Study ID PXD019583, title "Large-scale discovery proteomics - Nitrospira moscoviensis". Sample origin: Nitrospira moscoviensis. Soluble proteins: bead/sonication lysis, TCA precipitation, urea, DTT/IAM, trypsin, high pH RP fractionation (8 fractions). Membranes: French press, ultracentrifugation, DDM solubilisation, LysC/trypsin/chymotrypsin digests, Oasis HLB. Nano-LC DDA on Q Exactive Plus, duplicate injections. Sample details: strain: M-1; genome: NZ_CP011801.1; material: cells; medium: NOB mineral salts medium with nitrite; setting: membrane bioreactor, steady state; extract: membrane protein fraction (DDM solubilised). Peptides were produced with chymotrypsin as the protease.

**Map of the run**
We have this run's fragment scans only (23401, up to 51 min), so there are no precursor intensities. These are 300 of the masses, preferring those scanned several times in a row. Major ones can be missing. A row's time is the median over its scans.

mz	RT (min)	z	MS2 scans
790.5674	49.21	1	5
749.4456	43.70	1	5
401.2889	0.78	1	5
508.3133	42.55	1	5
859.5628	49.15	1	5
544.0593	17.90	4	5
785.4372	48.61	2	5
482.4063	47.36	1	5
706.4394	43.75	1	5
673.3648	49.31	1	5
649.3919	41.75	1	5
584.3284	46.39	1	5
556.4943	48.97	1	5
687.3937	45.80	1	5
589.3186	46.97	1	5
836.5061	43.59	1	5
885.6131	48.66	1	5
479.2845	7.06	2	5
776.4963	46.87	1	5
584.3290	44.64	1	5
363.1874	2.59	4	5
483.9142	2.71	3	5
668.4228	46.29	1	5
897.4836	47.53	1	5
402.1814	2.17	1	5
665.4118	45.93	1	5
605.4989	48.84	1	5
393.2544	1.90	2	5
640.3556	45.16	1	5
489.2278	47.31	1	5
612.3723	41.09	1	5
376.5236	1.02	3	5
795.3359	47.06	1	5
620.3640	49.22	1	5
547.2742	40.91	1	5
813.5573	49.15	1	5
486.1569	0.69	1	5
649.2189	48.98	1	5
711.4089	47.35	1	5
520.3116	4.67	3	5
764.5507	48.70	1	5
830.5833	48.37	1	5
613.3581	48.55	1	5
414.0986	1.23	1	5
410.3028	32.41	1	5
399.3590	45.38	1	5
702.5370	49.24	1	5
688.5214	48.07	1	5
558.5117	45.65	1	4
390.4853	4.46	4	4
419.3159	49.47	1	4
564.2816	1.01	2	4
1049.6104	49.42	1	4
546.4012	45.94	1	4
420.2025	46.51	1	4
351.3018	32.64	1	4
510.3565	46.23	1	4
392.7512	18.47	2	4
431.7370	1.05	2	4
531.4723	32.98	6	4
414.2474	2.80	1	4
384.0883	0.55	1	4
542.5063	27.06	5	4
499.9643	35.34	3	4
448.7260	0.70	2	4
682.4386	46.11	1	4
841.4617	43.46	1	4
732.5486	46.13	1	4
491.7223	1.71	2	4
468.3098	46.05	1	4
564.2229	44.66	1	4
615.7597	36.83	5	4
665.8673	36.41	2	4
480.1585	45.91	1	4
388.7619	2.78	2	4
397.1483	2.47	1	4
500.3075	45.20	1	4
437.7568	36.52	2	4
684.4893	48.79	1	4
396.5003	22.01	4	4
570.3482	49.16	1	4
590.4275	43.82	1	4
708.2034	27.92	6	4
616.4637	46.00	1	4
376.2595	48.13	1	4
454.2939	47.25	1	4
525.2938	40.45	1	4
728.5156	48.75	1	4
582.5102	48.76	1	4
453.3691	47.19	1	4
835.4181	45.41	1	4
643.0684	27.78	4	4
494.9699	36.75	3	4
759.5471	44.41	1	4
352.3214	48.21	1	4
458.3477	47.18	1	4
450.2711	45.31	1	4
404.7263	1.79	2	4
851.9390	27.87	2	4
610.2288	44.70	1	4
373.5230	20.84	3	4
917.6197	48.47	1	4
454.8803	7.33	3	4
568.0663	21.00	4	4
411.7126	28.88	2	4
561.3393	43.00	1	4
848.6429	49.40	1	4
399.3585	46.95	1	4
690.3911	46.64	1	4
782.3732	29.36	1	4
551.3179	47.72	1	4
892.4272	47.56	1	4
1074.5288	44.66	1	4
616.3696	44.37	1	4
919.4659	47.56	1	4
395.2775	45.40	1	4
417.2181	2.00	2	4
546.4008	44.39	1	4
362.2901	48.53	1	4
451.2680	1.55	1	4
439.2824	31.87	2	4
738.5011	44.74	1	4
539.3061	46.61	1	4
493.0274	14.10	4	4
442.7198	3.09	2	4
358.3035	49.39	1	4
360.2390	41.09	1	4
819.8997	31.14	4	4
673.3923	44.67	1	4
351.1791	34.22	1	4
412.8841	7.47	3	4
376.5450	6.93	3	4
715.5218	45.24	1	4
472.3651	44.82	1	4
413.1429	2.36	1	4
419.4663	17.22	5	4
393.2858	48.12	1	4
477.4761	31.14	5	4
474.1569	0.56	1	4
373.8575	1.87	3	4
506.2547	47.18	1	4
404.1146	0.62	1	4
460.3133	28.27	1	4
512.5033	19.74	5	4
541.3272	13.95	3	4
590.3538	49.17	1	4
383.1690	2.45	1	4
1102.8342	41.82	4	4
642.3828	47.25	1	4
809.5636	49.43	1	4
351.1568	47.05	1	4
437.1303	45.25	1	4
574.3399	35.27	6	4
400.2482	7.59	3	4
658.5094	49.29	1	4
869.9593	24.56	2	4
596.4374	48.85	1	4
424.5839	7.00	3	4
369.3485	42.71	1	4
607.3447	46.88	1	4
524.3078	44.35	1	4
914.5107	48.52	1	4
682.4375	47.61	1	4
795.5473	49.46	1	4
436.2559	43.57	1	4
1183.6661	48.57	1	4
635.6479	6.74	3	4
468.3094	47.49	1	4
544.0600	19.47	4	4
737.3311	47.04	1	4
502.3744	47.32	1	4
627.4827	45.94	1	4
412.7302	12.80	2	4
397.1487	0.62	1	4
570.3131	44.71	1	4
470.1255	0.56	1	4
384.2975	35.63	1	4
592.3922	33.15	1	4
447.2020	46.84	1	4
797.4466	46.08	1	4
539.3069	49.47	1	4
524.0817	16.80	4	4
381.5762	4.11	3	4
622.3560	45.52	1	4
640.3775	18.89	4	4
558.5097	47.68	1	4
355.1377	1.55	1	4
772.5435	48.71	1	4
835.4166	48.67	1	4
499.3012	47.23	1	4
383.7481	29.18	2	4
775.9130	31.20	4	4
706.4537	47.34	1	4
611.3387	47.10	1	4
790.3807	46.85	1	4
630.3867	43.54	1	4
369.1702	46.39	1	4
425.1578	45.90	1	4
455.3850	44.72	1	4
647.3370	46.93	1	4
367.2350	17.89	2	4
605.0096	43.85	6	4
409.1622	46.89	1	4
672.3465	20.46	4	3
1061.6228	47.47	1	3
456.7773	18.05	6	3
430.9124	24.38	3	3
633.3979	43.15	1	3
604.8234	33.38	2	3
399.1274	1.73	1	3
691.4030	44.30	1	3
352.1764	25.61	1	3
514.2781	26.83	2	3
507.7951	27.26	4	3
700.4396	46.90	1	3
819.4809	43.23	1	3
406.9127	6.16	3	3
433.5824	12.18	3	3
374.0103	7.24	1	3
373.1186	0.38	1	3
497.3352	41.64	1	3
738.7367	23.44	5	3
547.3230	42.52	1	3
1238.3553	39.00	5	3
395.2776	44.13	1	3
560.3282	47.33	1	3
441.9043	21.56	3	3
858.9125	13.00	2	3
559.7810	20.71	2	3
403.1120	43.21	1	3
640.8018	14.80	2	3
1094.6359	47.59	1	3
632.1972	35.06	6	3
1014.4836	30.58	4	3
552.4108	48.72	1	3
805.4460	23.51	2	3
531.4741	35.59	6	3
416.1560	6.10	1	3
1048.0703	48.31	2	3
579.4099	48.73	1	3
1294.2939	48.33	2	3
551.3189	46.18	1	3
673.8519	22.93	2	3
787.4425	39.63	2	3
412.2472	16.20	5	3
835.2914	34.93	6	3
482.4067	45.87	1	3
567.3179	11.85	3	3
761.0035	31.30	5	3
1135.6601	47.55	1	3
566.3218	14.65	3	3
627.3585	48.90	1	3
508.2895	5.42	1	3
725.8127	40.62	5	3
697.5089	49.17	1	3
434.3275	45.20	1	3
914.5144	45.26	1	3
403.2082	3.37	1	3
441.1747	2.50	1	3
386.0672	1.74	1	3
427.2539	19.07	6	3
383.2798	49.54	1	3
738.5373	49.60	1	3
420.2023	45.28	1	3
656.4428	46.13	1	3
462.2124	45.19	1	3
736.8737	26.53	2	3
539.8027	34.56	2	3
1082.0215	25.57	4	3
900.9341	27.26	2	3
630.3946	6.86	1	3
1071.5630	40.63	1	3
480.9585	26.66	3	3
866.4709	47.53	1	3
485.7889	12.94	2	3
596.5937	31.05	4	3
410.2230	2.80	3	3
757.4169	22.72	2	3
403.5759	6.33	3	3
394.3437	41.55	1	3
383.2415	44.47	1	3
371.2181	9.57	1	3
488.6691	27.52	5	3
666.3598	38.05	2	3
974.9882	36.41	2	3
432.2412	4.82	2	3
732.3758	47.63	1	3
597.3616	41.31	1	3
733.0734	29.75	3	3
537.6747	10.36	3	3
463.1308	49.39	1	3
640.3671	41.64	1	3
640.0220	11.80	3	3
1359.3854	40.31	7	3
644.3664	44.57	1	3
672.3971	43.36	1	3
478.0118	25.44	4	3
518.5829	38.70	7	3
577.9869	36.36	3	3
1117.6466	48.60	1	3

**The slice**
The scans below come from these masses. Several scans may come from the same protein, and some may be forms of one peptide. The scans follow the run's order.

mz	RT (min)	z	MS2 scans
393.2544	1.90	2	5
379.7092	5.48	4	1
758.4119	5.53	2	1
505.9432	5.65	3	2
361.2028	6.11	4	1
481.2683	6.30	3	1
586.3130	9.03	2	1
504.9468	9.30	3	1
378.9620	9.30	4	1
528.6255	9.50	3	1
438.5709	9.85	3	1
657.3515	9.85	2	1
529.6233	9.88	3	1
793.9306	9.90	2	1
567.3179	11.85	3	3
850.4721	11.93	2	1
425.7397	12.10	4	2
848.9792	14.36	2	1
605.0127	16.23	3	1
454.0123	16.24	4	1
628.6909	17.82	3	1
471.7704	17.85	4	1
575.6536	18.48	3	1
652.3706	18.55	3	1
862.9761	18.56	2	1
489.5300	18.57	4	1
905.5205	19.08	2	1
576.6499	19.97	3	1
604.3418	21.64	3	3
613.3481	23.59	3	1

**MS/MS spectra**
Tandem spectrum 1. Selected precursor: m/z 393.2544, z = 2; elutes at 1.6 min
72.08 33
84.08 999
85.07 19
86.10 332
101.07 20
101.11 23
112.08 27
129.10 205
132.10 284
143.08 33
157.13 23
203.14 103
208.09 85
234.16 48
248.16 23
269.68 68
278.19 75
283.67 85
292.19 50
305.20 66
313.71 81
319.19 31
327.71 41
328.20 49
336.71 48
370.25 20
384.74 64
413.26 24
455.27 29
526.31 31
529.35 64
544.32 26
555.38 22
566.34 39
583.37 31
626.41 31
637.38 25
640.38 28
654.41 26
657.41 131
Fragment ions: 72.08 [immonium V], 84.08 [immonium K-17], 86.10 [immonium L/I], 101.07 [immonium Q], 101.11 [a1], 132.10 [y1], 143.08 [int(AA)], 203.14 [y2], 248.16 [b4-17^2], 283.67 [b5-17^2], 292.19 [b5^2], 319.19 [b6-17^2], 327.71 [b6^2], 384.74 [prec-17^2], 413.26 [b3], 455.27 [int(QRVA)], 529.35 [y5], 555.38 [a5], 566.34 [b5-17], 583.37 [b5], 626.41 [a6], 637.38 [b6-17], 640.38 [y6-17], 654.41 [b6], 657.41 [y6]
Candidate: KQRVAAL, 99%

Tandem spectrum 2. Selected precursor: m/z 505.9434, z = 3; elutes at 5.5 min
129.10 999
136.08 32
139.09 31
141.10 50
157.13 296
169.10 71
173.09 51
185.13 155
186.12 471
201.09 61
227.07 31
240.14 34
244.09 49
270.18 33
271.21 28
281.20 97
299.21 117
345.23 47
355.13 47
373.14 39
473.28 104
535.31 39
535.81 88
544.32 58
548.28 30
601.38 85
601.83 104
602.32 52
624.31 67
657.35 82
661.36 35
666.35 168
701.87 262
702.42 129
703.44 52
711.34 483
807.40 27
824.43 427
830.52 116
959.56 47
Fragment ions: 157.13 [a2], 185.13 [b2], 345.23 [y3], 355.13 [int(EDQ-18)], 373.14 [int(EDQ)], 473.28 [y4], 535.31 [y9-18^2], 535.81 [y9-17^2], 544.32 [y9^2], 601.38 [y5], 601.83 [y10^2], 657.35 [y11-18^2], 666.35 [y11^2], 701.87 [y12^2], 830.52 [y7], 959.56 [y8]
Candidate: LAEDQEKTKQRVA, 99%

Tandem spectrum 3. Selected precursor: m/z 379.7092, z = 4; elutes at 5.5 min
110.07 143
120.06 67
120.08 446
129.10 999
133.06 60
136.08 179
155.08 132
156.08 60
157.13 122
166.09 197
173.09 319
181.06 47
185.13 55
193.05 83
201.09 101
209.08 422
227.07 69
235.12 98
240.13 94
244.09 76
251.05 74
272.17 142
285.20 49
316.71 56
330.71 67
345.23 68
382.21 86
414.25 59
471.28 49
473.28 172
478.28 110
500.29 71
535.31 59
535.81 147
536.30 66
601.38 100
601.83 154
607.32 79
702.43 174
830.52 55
The same neutral mass as scan 2, in a different charge state and at about the same time. Recurring here: scan 2's b2, y3, y4, y5, y7 and y10^2.
Fragment ions: 157.13 [a2], 185.13 [b2], 345.23 [y3], 471.28 [y8-18^2], 473.28 [y4], 535.31 [y9-18^2], 535.81 [y9-17^2], 601.38 [y5], 601.83 [y10^2], 702.43 [y6], 830.52 [y7]
Candidate: LAEDQEKTKQRVA, 99%

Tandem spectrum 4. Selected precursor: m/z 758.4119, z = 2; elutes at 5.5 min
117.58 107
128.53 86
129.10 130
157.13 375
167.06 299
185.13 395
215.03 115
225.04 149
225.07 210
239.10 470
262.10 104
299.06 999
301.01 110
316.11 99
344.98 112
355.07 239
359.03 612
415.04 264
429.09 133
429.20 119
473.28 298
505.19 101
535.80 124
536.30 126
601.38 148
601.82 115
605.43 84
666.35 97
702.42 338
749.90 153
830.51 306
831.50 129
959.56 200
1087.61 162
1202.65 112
The same neutral mass as scan 2, at another charge and at about the same time. The peaks in common include scan 2's b2, y4, y5, y7, y8, y10^2 and y11^2.
Fragment ions: 157.13 [a2], 185.13 [b2], 316.11 [int(AED)], 429.20 [b4], 473.28 [y4], 535.80 [y9-17^2], 601.38 [y5], 601.82 [y10^2], 666.35 [y11^2], 702.42 [y6], 749.90 [prec-17^2], 830.51 [y7], 959.56 [y8], 1087.61 [y9], 1202.65 [y10]
Candidate: LAEDQEKTKQRVA, 99%

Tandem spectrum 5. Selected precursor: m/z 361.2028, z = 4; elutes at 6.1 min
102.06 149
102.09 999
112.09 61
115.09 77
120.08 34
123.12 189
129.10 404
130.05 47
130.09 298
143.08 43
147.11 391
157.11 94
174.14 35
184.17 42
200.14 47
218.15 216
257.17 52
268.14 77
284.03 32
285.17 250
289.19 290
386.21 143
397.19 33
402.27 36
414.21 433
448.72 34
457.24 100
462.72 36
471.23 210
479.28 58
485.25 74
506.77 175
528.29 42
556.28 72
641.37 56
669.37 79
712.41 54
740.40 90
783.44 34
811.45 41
Fragment ions: 102.06 [immonium E], 112.09 [immonium R-17], 115.09 [int(AA-28)], 129.10 [y1-18], 130.09 [y1-17], 143.08 [int(AA)], 147.11 [y1], 200.14 [y2-18], 218.15 [y2], 257.17 [a2], 268.14 [b2-17], 285.17 [b2], 289.19 [y3], 386.21 [a3], 397.19 [b3-17], 402.27 [y4], 414.21 [b3], 462.72 [b8-17^2], 471.23 [b8^2], 479.28 [y9^2], 485.25 [b4], 528.29 [a5], 556.28 [b5]
Candidate: RQEAADRNVIAAK, 99%

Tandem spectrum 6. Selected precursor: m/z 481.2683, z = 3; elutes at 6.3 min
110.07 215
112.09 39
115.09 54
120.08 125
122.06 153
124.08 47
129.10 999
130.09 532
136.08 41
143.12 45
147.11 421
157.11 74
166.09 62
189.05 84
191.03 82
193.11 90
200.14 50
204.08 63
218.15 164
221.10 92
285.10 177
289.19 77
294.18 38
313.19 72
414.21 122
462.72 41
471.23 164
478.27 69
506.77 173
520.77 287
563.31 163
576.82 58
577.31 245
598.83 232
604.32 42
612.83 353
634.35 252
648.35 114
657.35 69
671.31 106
Same neutral mass as scan 5, in a different charge state and at about the same time. The peaks in common include scan 5's b3, b8^2, y1, y2 and y3.
Fragment ions: 112.09 [immonium R-17], 129.10 [y1-18], 130.09 [y1-17], 147.11 [y1], 200.14 [y2-18], 218.15 [y2], 289.19 [y3], 414.21 [b3], 462.72 [b8-17^2], 471.23 [b8^2], 520.77 [b9^2], 577.31 [b10^2], 604.32 [b11-17^2], 612.83 [b11^2], 634.35 [y12-18^2], 648.35 [b12^2], 671.31 [b6]
Candidate: RQEAADRNVIAAK, 99%

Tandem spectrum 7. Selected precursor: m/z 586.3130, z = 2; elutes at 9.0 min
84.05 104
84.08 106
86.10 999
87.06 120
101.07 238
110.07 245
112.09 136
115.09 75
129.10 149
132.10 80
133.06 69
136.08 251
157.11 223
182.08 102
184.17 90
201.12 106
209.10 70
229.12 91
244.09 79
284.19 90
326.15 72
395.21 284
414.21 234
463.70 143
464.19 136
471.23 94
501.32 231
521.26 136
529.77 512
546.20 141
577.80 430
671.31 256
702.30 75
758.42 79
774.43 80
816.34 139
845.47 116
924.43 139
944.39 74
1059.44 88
Compared with scan 5, the neutral mass is about 270.17 Da lighter. Recurring here: that scan's b3 and b8^2. Shifted by that mass: that scan's y4 to 132.10 (y1 here).
Fragment ions: 84.05 [immonium E-18], 86.10 [immonium L/I], 87.06 [immonium N], 101.07 [immonium Q], 112.09 [immonium R-17], 132.10 [y1], 414.21 [b3], 471.23 [b8^2], 501.32 [y4], 577.80 [prec-17^2], 671.31 [b6], 758.42 [y7], 924.43 [b8-17]
Candidate: RQEAADRNVI, 80%; else something unlisted, 20%

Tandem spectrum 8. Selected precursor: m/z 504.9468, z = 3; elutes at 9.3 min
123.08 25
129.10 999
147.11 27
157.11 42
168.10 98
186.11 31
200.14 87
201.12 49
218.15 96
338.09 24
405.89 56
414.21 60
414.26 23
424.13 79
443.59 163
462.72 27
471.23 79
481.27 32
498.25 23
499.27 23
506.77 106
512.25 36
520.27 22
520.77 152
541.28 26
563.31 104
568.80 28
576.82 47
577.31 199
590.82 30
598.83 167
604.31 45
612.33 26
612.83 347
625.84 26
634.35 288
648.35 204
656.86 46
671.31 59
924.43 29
Against scan 6, the neutral mass is about 71.04 Da heavier. Shared peaks include scan 6's b3, b6, b8^2, b9^2, b10^2, b11^2 and b12^2. Shifted by that mass: that scan's y1 to 218.15 (y2 here).
Fragment ions: 200.14 [y2-18], 201.12 [y2-17], 218.15 [y2], 414.21 [b3], 462.72 [b8-17^2], 471.23 [b8^2], 499.27 [prec-17^3], 512.25 [b9-17^2], 520.77 [b9^2], 568.80 [b10-17^2], 577.31 [b10^2], 604.31 [b11-17^2], 612.83 [b11^2], 648.35 [b12^2], 671.31 [b6], 924.43 [b8-17]
Candidate: RQEAADRNVIAAKA, 99%

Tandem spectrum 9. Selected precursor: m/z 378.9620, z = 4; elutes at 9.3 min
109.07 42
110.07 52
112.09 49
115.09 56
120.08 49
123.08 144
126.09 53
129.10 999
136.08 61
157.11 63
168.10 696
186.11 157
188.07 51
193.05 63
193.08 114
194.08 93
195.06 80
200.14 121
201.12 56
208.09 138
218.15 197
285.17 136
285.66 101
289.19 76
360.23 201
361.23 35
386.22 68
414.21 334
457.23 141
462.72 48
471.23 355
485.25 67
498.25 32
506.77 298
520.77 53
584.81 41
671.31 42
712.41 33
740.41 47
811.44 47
The same neutral mass as scan 8, in a different charge state and at about the same time. The peaks in common include that scan's b3, b6, b8^2, b9^2 and y2.
Fragment ions: 112.09 [immonium R-17], 200.14 [y2-18], 201.12 [y2-17], 218.15 [y2], 285.17 [b2], 289.19 [y3], 360.23 [y4], 386.22 [a3], 414.21 [b3], 462.72 [b8-17^2], 471.23 [b8^2], 485.25 [b4], 520.77 [b9^2], 671.31 [b6]
Candidate: RQEAADRNVIAAKA, 99%

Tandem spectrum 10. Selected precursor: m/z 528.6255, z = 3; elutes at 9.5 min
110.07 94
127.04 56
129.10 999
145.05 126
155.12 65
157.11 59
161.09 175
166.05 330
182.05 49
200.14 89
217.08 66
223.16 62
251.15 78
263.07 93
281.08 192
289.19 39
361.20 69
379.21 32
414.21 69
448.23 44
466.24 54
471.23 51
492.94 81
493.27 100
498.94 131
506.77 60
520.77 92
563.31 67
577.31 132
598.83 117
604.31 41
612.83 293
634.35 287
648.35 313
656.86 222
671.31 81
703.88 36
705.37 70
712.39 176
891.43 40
Compared with scan 9, the neutral mass is about 71.04 Da heavier. Shared peaks include that scan's b3, b6, b8^2 and b9^2. Shifted by that mass: that scan's y2 to 289.19 (y3 here).
Fragment ions: 161.09 [y2], 289.19 [y3], 414.21 [b3], 471.23 [b8^2], 520.77 [b9^2], 577.31 [b10^2], 604.31 [b11-17^2], 612.83 [b11^2], 648.35 [b12^2], 671.31 [b6], 703.88 [b13-17^2], 712.39 [b13^2]
Candidate: RQEAADRNVIAAKAA, 99%

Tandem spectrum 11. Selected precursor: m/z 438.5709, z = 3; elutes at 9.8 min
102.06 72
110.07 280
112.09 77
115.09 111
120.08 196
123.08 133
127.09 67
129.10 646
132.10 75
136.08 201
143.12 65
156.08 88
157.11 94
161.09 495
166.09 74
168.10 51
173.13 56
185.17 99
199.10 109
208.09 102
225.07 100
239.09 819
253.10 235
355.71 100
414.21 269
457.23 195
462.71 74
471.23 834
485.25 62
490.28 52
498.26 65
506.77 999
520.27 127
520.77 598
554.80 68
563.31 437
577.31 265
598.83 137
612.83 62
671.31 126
Against scan 5, the neutral mass is about 128.09 Da lighter. The peaks in common include that scan's b3, b4 and b8^2. Moved by the same mass: that scan's y3 to 161.09 (y2 here).
Fragment ions: 102.06 [immonium E], 112.09 [immonium R-17], 161.09 [y2], 199.10 [b3-17^2], 414.21 [b3], 462.71 [b8-17^2], 471.23 [b8^2], 485.25 [b4], 520.77 [b9^2], 577.31 [b10^2], 612.83 [b11^2], 671.31 [b6]
Candidate: RQEAADRNVIAA, 99%

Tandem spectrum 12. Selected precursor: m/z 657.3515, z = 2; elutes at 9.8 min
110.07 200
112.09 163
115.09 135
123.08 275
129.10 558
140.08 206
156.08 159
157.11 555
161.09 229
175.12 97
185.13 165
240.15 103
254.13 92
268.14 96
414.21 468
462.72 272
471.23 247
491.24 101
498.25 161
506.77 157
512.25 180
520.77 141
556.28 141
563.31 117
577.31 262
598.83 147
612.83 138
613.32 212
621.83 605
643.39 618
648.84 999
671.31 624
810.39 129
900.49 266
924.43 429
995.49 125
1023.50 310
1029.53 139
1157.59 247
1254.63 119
The same neutral mass as scan 11, at another charge and at about the same time. The peaks in common include that scan's b3, b6, b8^2, b9^2, b10^2, b11^2 and y2.
Fragment ions: 112.09 [immonium R-17], 161.09 [y2], 185.13 [int(IA)], 268.14 [b2-17], 414.21 [b3], 462.72 [b8-17^2], 471.23 [b8^2], 512.25 [b9-17^2], 520.77 [b9^2], 556.28 [b5], 577.31 [b10^2], 612.83 [b11^2], 643.39 [y6], 648.84 [prec-17^2], 671.31 [b6], 810.39 [b7-17], 900.49 [y9], 924.43 [b8-17], 1023.50 [b9-17], 1029.53 [y10], 1157.59 [y11]
Candidate: RQEAADRNVIAA, 99%

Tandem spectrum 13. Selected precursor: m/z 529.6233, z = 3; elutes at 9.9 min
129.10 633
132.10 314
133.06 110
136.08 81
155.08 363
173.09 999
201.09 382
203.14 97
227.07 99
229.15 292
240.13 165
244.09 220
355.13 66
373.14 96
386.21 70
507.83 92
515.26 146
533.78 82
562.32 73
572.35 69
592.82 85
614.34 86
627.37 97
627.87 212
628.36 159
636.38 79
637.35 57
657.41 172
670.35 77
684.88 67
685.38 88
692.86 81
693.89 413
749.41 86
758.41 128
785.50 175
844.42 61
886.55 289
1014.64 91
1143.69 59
Compared with scan 1, the neutral mass is about 801.35 Da heavier. Shared peaks include that scan's y1 and y2. Moved by the same mass, divided by the ion's charge: that scan's b5^2 to 692.86 (b12^2 here).
Fragment ions: 132.10 [y1], 173.09 [a2], 201.09 [b2], 203.14 [y2], 244.09 [int(DQ)], 355.13 [int(EDQ-18)], 373.14 [int(EDQ)], 386.21 [int(QEK)], 507.83 [y9^2], 572.35 [y10^2], 627.37 [y11-18^2], 627.87 [y11-17^2], 636.38 [y11^2], 685.38 [y12-17^2], 692.86 [b12^2], 693.89 [y12^2], 749.41 [y13-18^2], 758.41 [y13^2], 785.50 [y7], 886.55 [y8], 1014.64 [y9], 1143.69 [y10]
Candidate: AEDQEKTKQRVAAL, 99%

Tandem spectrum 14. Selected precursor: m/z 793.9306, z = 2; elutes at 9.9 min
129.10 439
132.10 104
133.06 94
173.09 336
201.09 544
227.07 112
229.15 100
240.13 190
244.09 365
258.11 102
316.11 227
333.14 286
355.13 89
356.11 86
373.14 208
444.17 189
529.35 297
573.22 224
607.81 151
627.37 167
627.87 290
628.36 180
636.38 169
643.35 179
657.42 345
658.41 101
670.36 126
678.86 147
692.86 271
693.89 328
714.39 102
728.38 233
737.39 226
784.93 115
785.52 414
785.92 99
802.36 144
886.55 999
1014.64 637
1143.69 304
Same neutral mass as scan 13, at another charge and at about the same time. Shared peaks include that scan's b2, b12^2, y1, y8, y9, y10, y11^2 and y12^2.
Fragment ions: 132.10 [y1], 173.09 [a2], 201.09 [b2], 244.09 [int(DQ)], 258.11 [int(QE)], 316.11 [b3], 355.13 [int(EDQ-18)], 373.14 [int(EDQ)], 444.17 [b4], 529.35 [y5], 573.22 [b5], 607.81 [b10^2], 627.37 [y11-18^2], 627.87 [y11-17^2], 636.38 [y11^2], 692.86 [b12^2], 693.89 [y12^2], 728.38 [b13^2], 784.93 [prec-18^2], 802.36 [b7], 886.55 [y8], 1014.64 [y9], 1143.69 [y10]
Candidate: AEDQEKTKQRVAAL, 99%

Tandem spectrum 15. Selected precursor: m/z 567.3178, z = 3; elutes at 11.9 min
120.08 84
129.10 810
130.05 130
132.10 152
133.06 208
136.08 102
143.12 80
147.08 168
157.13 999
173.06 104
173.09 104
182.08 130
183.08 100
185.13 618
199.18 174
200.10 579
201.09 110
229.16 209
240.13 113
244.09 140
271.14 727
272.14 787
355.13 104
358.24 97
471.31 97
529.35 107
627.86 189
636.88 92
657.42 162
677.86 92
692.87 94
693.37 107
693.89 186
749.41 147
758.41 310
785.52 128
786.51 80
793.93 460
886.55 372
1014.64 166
Against scan 13, this peptide measures about 113.08 Da heavier. Shared peaks include that scan's y1, y8, y9, y12^2 and y13^2. Shifted by that mass, divided by the ion's charge: scan 13's b12^2 to 749.41 (b13^2 here).
Fragment ions: 132.10 [y1], 157.13 [a2], 185.13 [b2], 529.35 [y5], 627.86 [y11-17^2], 693.89 [y12^2], 749.41 [b13^2], 758.41 [y13^2], 793.93 [y14^2], 886.55 [y8], 1014.64 [y9]
Candidate: LAEDQEKTKQRVAAL, 99%

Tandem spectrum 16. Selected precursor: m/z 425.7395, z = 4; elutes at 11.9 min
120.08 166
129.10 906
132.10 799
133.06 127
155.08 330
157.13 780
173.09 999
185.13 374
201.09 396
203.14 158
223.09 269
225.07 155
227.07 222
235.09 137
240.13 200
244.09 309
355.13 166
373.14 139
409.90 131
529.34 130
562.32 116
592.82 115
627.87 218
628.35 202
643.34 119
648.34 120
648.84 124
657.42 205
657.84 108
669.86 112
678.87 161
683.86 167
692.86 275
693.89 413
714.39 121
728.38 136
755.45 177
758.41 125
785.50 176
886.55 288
The same neutral mass as scan 15, in a different charge state and at about the same time. Recurring here: scan 15's b2, y1, y5, y8, y12^2 and y13^2.
Fragment ions: 132.10 [y1], 157.13 [a2], 185.13 [b2], 203.14 [y2], 355.13 [int(EDQ-18)], 373.14 [int(EDQ)], 529.34 [y5], 627.87 [y11-17^2], 693.89 [y12^2], 758.41 [y13^2], 785.50 [y7], 886.55 [y8]
Candidate: LAEDQEKTKQRVAAL, 99%

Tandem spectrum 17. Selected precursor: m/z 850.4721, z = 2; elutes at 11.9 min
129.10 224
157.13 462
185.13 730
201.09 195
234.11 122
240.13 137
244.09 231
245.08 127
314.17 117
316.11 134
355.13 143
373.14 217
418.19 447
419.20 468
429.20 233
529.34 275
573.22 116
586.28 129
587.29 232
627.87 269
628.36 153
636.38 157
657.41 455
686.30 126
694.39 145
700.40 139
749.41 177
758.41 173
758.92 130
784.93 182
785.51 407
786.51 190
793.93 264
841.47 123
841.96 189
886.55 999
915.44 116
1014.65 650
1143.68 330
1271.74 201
Same neutral mass as scan 16, at another charge and at about the same time. The peaks in common include scan 16's b2, y5, y7, y8 and y13^2.
Fragment ions: 157.13 [a2], 185.13 [b2], 201.09 [int(AE)], 244.09 [int(DQ)], 245.08 [int(ED)], 314.17 [b3], 316.11 [int(AED)], 355.13 [int(EDQ-18)], 373.14 [int(EDQ)], 429.20 [b4], 529.34 [y5], 627.87 [y11-17^2], 636.38 [y11^2], 657.41 [y6], 686.30 [b6], 749.41 [b13^2], 758.41 [y13^2], 784.93 [b14^2], 785.51 [y7], 793.93 [y14^2], 841.47 [prec-18^2], 841.96 [prec-17^2], 886.55 [y8], 915.44 [b8], 1014.65 [y9], 1143.68 [y10], 1271.74 [y11]
Candidate: LAEDQEKTKQRVAAL, 99%

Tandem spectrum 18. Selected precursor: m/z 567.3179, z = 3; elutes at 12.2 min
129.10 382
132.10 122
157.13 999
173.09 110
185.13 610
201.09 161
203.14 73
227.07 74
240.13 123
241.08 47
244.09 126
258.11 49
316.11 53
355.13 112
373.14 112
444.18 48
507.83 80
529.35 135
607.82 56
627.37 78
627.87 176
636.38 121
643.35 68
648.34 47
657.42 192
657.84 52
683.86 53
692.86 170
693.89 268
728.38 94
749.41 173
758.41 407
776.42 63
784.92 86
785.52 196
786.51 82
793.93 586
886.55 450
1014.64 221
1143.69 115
Same precursor as scan 15 and at about the same time. Shared peaks include that scan's b13^2, y1, y5, y8, y9, y12^2, y13^2 and y14^2.
Fragment ions: 132.10 [y1], 157.13 [a2], 173.09 [int(AE-28)], 185.13 [b2], 201.09 [int(AE)], 203.14 [y2], 244.09 [int(DQ)], 258.11 [int(QE)], 316.11 [int(AED)], 355.13 [int(EDQ-18)], 373.14 [int(EDQ)], 444.18 [int(AEDQ)], 507.83 [y9^2], 529.35 [y5], 627.37 [y11-18^2], 627.87 [y11-17^2], 636.38 [y11^2], 693.89 [y12^2], 749.41 [b13^2], 758.41 [y13^2], 776.42 [b14-17^2], 784.92 [b14^2], 793.93 [y14^2], 886.55 [y8], 1014.64 [y9], 1143.69 [y10]
Candidate: LAEDQEKTKQRVAAL, 99%

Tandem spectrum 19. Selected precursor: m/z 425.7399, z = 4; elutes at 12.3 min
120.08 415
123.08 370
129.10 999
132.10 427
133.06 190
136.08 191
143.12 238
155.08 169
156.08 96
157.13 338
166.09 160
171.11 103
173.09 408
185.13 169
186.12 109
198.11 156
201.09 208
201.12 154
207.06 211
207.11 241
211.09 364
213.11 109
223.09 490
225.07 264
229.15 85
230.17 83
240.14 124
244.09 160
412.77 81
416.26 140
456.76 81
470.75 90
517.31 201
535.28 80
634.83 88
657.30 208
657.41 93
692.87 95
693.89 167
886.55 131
The same neutral mass as scan 17, in a different charge state and at about the same time. Recurring here: that scan's b2, y6 and y8.
Fragment ions: 132.10 [y1], 157.13 [a2], 185.13 [b2], 657.41 [y6], 693.89 [y12^2], 886.55 [y8]
Candidate: LAEDQEKTKQRVAAL, 90%

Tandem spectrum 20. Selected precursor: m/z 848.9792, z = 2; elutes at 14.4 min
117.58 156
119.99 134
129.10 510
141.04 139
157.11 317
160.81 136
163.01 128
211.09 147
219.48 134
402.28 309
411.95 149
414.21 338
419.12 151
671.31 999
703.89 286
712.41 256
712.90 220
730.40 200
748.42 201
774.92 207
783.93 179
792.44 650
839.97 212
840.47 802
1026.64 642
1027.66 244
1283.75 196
Compared with scan 10, the neutral mass is about 113.09 Da heavier. The peaks in common include scan 10's b3, b6 and b13^2. Moved by the same mass: that scan's y3 to 402.28 (y4 here).
Fragment ions: 402.28 [y4], 414.21 [b3], 671.31 [b6], 703.89 [b13-17^2], 712.41 [b13^2], 774.92 [b15-17^2], 839.97 [prec-18^2], 840.47 [prec-17^2], 1026.64 [y10], 1283.75 [y13]
Candidate: RQEAADRNVIAAKAAL, 90%

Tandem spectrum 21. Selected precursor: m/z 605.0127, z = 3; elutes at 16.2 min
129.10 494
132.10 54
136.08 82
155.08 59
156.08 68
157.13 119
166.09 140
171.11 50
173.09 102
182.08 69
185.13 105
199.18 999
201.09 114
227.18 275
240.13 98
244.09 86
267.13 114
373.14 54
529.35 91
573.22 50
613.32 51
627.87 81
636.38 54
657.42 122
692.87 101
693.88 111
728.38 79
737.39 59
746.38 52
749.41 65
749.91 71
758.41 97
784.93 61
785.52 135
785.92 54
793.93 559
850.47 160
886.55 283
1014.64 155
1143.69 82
Relative to scan 18, this peptide measures about 113.08 Da heavier. Recurring here: that scan's y5, y8, y9, y10, y11^2, y12^2, y13^2 and y14^2.
Fragment ions: 132.10 [y1], 171.11 [int(VA)], 173.09 [int(AE-28)], 185.13 [y2-18], 199.18 [a2], 201.09 [int(AE)], 227.18 [b2], 244.09 [int(DQ)], 373.14 [int(EDQ)], 529.35 [y5], 627.87 [y11-17^2], 636.38 [y11^2], 693.88 [y12^2], 749.41 [y13-18^2], 749.91 [y13-18^2 13C], 758.41 [y13^2], 784.93 [y14-18^2], 793.93 [y14^2], 850.47 [y15^2], 886.55 [y8], 1014.64 [y9], 1143.69 [y10]
Candidate: LLAEDQEKTKQRVAAL, 99%

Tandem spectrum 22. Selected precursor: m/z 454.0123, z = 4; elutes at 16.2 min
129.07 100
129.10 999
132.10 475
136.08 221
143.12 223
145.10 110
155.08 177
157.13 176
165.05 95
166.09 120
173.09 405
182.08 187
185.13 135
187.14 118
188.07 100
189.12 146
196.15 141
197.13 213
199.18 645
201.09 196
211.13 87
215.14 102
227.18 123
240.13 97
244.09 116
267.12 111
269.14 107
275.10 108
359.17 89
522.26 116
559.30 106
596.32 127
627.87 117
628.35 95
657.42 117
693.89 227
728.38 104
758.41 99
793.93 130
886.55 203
The same neutral mass as scan 21, in a different charge state and at about the same time. The peaks in common include scan 21's b2, y1, y8, y12^2, y13^2 and y14^2.
Fragment ions: 132.10 [y1], 185.13 [y2-18], 199.18 [a2], 227.18 [b2], 627.87 [y11-17^2], 693.89 [y12^2], 758.41 [y13^2], 793.93 [y14^2], 886.55 [y8]
Candidate: LLAEDQEKTKQRVAAL, 90%

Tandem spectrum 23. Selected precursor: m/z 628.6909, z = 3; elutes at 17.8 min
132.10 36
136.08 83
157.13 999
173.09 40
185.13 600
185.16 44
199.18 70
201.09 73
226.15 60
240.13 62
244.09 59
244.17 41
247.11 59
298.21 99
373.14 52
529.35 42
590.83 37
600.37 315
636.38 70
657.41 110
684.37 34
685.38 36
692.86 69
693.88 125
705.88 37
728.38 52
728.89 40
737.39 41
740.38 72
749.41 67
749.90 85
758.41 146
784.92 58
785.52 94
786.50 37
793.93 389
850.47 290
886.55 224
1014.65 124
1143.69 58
Against scan 22, the neutral mass is about 71.03 Da heavier. Shared peaks include that scan's y1, y8, y12^2, y13^2 and y14^2. Shifted by that mass: scan 22's b2 to 298.21 (b3 here).
Fragment ions: 132.10 [y1], 157.13 [a2], 173.09 [int(AE-28)], 185.13 [b2], 201.09 [int(AE)], 244.09 [int(DQ)], 298.21 [b3], 373.14 [int(EDQ)], 529.35 [y5], 636.38 [y11^2], 685.38 [y12-17^2], 693.88 [y12^2], 749.41 [y13-18^2], 749.90 [y13-17^2], 758.41 [y13^2], 784.92 [y14-18^2], 793.93 [y14^2], 850.47 [y15^2], 886.55 [y8], 1014.65 [y9], 1143.69 [y10]
Candidate: ALLAEDQEKTKQRVAAL, 99%

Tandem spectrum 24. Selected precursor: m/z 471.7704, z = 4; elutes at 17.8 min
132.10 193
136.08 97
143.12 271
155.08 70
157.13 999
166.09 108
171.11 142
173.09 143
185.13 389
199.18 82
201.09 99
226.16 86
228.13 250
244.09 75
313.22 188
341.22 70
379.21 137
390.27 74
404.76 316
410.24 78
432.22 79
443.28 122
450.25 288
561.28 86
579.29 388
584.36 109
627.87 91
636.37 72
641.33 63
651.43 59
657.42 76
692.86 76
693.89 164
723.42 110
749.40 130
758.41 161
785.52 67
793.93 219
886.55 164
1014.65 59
The same neutral mass as scan 23, in a different charge state and at about the same time. Recurring here: scan 23's b2, y1, y8, y9, y11^2, y12^2, y13^2 and y14^2.
Fragment ions: 132.10 [y1], 143.12 [int(VA-28)], 157.13 [a2], 171.11 [int(VA)], 173.09 [int(AE-28)], 185.13 [b2], 201.09 [int(AE)], 244.09 [int(DQ)], 627.87 [y11-17^2], 636.37 [y11^2], 693.89 [y12^2], 749.40 [y13-18^2], 758.41 [y13^2], 793.93 [y14^2], 886.55 [y8], 1014.65 [y9]
Candidate: ALLAEDQEKTKQRVAAL, 99%

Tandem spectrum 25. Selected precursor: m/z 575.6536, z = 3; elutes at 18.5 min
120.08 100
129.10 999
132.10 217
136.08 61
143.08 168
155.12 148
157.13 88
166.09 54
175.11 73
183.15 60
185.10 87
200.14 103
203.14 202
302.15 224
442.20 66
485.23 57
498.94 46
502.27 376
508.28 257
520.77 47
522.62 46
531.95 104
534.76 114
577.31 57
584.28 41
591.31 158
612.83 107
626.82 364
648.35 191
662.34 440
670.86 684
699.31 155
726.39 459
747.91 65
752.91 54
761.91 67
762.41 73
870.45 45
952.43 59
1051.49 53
Compared with scan 20, this peptide measures about 28.00 Da heavier. Shifted by that mass, divided by the ion's charge: that scan's b3 to 442.20, b6 to 699.31, b13^2 to 726.39.
Fragment ions: 132.10 [y1], 185.10 [b1], 203.14 [y2], 442.20 [b3], 485.23 [b8^2], 534.76 [b9^2], 584.28 [b5], 591.31 [b10^2], 626.82 [b11^2], 662.34 [b12^2], 699.31 [b6], 726.39 [b13^2], 752.91 [b14-18^2], 761.91 [b14^2], 762.41 [y15-17^2], 952.43 [b8-17], 1051.49 [b9-17]
Candidate: (+27.99)-RQEAADRNVIAAKAAL, 75%; else something unlisted, 25%

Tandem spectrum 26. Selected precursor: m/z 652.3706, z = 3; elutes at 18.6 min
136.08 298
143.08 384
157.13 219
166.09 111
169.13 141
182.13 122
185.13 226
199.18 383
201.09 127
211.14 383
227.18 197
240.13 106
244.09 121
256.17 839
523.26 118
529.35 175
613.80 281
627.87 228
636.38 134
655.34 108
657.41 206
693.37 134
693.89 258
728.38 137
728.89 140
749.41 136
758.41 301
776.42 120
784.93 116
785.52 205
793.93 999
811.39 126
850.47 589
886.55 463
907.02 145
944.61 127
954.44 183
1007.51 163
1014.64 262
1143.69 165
Compared with scan 24, this peptide measures about 71.04 Da heavier. The peaks in common include scan 24's y8, y9, y11^2, y12^2, y13^2 and y14^2. Moved by the same mass: that scan's b2 to 256.17 (b3 here).
Fragment ions: 143.08 [b2], 185.13 [y2-18], 199.18 [int(LL-28)], 201.09 [int(AE)], 227.18 [int(LL)], 244.09 [int(DQ)], 256.17 [b3], 529.35 [y5], 627.87 [y11-17^2], 636.38 [y11^2], 693.89 [y12^2], 749.41 [y13-18^2], 758.41 [y13^2], 784.93 [y14-18^2], 793.93 [y14^2], 850.47 [y15^2], 886.55 [y8], 907.02 [y16^2], 1014.64 [y9], 1143.69 [y10]
Candidate: AALLAEDQEKTKQRVAAL, 99%

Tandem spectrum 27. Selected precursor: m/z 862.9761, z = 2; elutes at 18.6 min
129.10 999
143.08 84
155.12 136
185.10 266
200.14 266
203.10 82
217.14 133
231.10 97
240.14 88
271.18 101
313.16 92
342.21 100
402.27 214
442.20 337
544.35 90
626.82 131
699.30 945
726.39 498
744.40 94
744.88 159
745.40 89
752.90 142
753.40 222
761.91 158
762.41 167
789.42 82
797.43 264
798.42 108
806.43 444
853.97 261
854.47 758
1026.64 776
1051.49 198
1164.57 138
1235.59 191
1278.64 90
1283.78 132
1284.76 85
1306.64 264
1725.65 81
Against scan 20, the neutral mass is about 27.99 Da heavier. Recurring here: scan 20's y4 and y10. Shifted by that mass, divided by the ion's charge: that scan's b3 to 442.20, b6 to 699.30, b13^2 to 726.39.
Fragment ions: 143.08 [int(AA)], 185.10 [b1], 200.14 [int(AK)], 271.18 [int(AAK)], 313.16 [b2], 342.21 [int(AAKA)], 402.27 [y4], 442.20 [b3], 544.35 [y6], 626.82 [b11^2], 699.30 [b6], 726.39 [b13^2], 752.90 [b14-18^2], 753.40 [b14-17^2], 761.91 [b14^2], 762.41 [y15-17^2], 797.43 [b15^2], 853.97 [prec-18^2], 854.47 [prec-17^2], 1026.64 [y10], 1051.49 [b9-17], 1164.57 [b10-17], 1235.59 [b11-17], 1306.64 [b12-17]
Candidate: (+27.99)-RQEAADRNVIAAKAAL, 75%; else something unlisted, 25%

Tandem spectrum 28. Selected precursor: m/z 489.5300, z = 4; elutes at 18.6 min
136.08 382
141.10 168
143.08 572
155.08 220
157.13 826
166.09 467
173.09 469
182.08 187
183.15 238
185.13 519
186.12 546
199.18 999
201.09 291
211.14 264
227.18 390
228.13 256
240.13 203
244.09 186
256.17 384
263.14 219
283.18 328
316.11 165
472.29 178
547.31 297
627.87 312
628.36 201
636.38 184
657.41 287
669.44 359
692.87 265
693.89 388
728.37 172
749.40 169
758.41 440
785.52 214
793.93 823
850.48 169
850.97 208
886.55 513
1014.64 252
Same neutral mass as scan 26, in a different charge state and at about the same time. Shared peaks include scan 26's b3, y8, y9, y11^2, y12^2, y13^2, y14^2 and y15^2.
Fragment ions: 143.08 [b2], 185.13 [y2-18], 256.17 [b3], 316.11 [int(AED)], 627.87 [y11-17^2], 636.38 [y11^2], 693.89 [y12^2], 749.40 [y13-18^2], 758.41 [y13^2], 793.93 [y14^2], 850.48 [y15^2], 850.97 [y15^2 13C], 886.55 [y8], 1014.64 [y9]
Candidate: AALLAEDQEKTKQRVAAL, 99%

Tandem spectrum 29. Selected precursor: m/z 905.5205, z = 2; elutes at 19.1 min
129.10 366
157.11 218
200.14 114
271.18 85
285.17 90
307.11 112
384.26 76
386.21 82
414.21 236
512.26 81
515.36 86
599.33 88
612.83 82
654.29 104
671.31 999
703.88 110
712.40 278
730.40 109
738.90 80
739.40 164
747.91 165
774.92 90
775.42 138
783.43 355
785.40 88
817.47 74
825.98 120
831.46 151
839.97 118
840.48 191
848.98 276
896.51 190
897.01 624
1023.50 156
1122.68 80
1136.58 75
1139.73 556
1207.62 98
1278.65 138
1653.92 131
Relative to scan 20, this peptide measures about 113.08 Da heavier. The peaks in common include scan 20's b3, b6 and b13^2. Shifted by that mass: scan 20's y4 to 515.36 (y5 here), y10 to 1139.73 (y11 here).
Fragment ions: 200.14 [int(AK)], 271.18 [int(AAK)], 285.17 [b2], 384.26 [int(IAAK)], 386.21 [a3], 414.21 [b3], 512.26 [b9-17^2], 515.36 [y5], 612.83 [b11^2], 654.29 [b6-17], 671.31 [b6], 703.88 [b13-17^2], 712.40 [b13^2], 738.90 [b14-18^2], 739.40 [b14-17^2], 747.91 [b14^2], 774.92 [b15-17^2], 775.42 [b15-17^2 13C], 783.43 [b15^2], 831.46 [b16-17^2], 839.97 [b16^2], 896.51 [prec-18^2], 897.01 [prec-17^2], 1023.50 [b9-17], 1136.58 [b10-17], 1139.73 [y11], 1207.62 [b11-17], 1278.65 [b12-17], 1653.92 [y16]
Candidate: RQEAADRNVIAAKAALL, 99%

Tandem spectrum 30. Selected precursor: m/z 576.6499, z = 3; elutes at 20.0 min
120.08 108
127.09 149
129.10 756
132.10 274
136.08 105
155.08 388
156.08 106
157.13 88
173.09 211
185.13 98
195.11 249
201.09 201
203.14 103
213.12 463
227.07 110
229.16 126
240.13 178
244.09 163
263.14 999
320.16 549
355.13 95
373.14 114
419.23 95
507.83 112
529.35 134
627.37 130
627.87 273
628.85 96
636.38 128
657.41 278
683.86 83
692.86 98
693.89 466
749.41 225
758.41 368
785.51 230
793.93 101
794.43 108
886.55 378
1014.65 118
Compared with scan 18, the neutral mass is about 28.00 Da heavier. Recurring here: that scan's y5, y8, y9, y9^2, y11^2, y12^2, y13^2 and y14^2. Moved by the same mass: scan 18's b2 to 213.12.
Fragment ions: 132.10 [y1], 173.09 [int(AE-28)], 185.13 [a2], 195.11 [b2-18], 201.09 [int(AE)], 203.14 [y2], 213.12 [b2], 244.09 [int(DQ)], 355.13 [int(EDQ-18)], 373.14 [int(EDQ)], 507.83 [y9^2], 529.35 [y5], 627.37 [y11-18^2], 627.87 [y11-17^2], 636.38 [y11^2], 657.41 [y6], 693.89 [y12^2], 749.41 [y13-18^2], 758.41 [y13^2], 785.51 [y7], 793.93 [y14^2], 794.43 [y14^2 13C], 886.55 [y8], 1014.65 [y9]
Candidate: (+27.99)-LAEDQEKTKQRVAAL, 80%; else something unlisted, 20%

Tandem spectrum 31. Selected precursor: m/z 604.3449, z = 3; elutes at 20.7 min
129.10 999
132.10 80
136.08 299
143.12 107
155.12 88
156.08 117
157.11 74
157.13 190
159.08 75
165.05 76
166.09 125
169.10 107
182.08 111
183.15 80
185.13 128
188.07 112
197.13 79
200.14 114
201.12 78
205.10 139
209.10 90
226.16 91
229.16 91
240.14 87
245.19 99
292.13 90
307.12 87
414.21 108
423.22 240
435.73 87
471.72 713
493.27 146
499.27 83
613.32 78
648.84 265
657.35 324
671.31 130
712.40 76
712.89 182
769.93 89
Relative to scan 29, the neutral mass is about 0.99 Da heavier. The peaks in common include scan 29's b3 and b6. Moved by the same mass, divided by the ion's charge: that scan's b11^2 to 613.32, b13^2 to 712.89.
Fragment ions: 132.10 [y1], 245.19 [y2], 414.21 [b3], 471.72 [b8^2], 613.32 [b11^2], 648.84 [b12^2], 671.31 [b6], 712.89 [b13^2]
Candidate: RQEAADRN(+0.98)VIAAKAALL, 99%

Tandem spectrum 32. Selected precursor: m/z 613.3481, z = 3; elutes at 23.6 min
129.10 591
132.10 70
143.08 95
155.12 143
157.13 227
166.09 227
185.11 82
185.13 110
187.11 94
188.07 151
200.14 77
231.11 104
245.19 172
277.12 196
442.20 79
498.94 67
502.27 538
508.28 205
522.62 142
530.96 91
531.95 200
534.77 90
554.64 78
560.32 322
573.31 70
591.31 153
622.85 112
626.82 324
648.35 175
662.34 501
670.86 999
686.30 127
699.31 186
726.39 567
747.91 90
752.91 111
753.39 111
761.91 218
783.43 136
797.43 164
Against scan 29, this peptide measures about 28.00 Da heavier. Shifted by that mass, divided by the ion's charge: scan 29's b3 to 442.20, b6 to 699.31, b11^2 to 626.82, b13^2 to 726.39, b14^2 to 761.91.
Fragment ions: 132.10 [y1], 185.11 [b1], 245.19 [y2], 442.20 [b3], 534.77 [b9^2], 591.31 [b10^2], 626.82 [b11^2], 662.34 [b12^2], 699.31 [b6], 726.39 [b13^2], 752.91 [b14-18^2], 753.39 [b14-17^2], 761.91 [b14^2], 797.43 [b15^2]
Candidate: (+27.99)-RQEAADRNVIAAKAALL, 75%; else something unlisted, 25%

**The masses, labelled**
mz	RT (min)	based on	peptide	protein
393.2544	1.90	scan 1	KQRVAAL	OmpA-like domain-containing protein (A0A0K2GD97)
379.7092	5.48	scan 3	LAEDQEKTKQRVA	OmpA-like domain-containing protein (A0A0K2GD97)
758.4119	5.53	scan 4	LAEDQEKTKQRVA	OmpA-like domain-containing protein (A0A0K2GD97)
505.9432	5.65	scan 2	LAEDQEKTKQRVA	OmpA-like domain-containing protein (A0A0K2GD97)
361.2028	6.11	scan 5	RQEAADRNVIAAK	OmpA-like domain-containing protein (A0A0K2GD97)
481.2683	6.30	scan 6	RQEAADRNVIAAK	OmpA-like domain-containing protein (A0A0K2GD97)
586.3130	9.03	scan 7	RQEAADRNVI (uncertain)	OmpA-like domain-containing protein (A0A0K2GD97), if the peptide is right
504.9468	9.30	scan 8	RQEAADRNVIAAKA	OmpA-like domain-containing protein (A0A0K2GD97)
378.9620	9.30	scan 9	RQEAADRNVIAAKA	OmpA-like domain-containing protein (A0A0K2GD97)
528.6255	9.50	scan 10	RQEAADRNVIAAKAA	OmpA-like domain-containing protein (A0A0K2GD97)
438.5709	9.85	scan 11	RQEAADRNVIAA	OmpA-like domain-containing protein (A0A0K2GD97)
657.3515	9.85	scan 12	RQEAADRNVIAA	OmpA-like domain-containing protein (A0A0K2GD97)
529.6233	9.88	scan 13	AEDQEKTKQRVAAL	OmpA-like domain-containing protein (A0A0K2GD97)
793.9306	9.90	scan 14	AEDQEKTKQRVAAL	OmpA-like domain-containing protein (A0A0K2GD97)
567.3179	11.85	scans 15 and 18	LAEDQEKTKQRVAAL	OmpA-like domain-containing protein (A0A0K2GD97)
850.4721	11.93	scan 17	LAEDQEKTKQRVAAL	OmpA-like domain-containing protein (A0A0K2GD97)
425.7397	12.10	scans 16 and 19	LAEDQEKTKQRVAAL	OmpA-like domain-containing protein (A0A0K2GD97)
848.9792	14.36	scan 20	RQEAADRNVIAAKAAL	OmpA-like domain-containing protein (A0A0K2GD97)
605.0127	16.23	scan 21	LLAEDQEKTKQRVAAL	OmpA-like domain-containing protein (A0A0K2GD97)
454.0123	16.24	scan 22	LLAEDQEKTKQRVAAL	OmpA-like domain-containing protein (A0A0K2GD97)
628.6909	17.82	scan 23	ALLAEDQEKTKQRVAAL	OmpA-like domain-containing protein (A0A0K2GD97)
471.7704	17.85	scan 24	ALLAEDQEKTKQRVAAL	OmpA-like domain-containing protein (A0A0K2GD97)
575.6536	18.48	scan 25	(+27.99)-RQEAADRNVIAAKAAL (uncertain)	OmpA-like domain-containing protein (A0A0K2GD97), if the peptide is right
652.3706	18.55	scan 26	AALLAEDQEKTKQRVAAL	OmpA-like domain-containing protein (A0A0K2GD97)
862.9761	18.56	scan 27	(+27.99)-RQEAADRNVIAAKAAL (uncertain)	OmpA-like domain-containing protein (A0A0K2GD97), if the peptide is right
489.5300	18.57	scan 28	AALLAEDQEKTKQRVAAL	OmpA-like domain-containing protein (A0A0K2GD97)
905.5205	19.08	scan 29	RQEAADRNVIAAKAALL	OmpA-like domain-containing protein (A0A0K2GD97)
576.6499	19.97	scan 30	(+27.99)-LAEDQEKTKQRVAAL (uncertain)	OmpA-like domain-containing protein (A0A0K2GD97), if the peptide is right
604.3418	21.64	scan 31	RQEAADRN(+0.98)VIAAKAALL	OmpA-like domain-containing protein (A0A0K2GD97)
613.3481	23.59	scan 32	(+27.99)-RQEAADRNVIAAKAALL (uncertain)	OmpA-like domain-containing protein (A0A0K2GD97), if the peptide is right

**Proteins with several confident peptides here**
- Scans 1, 2, 3, 4, 5, 6, 8, 9, 10, 11, 12, 13, 14, 15, 16, 17, 18, 19, 20, 21, 22, 23, 24, 26, 28, 29 and 31: 13 peptides of OmpA-like domain-containing protein (NITMOv2_2507, A0A0K2GD97). These scans cover residues 250-280 of its 513 residues. Scans 7, 25, 27, 30 and 32 may belong here too.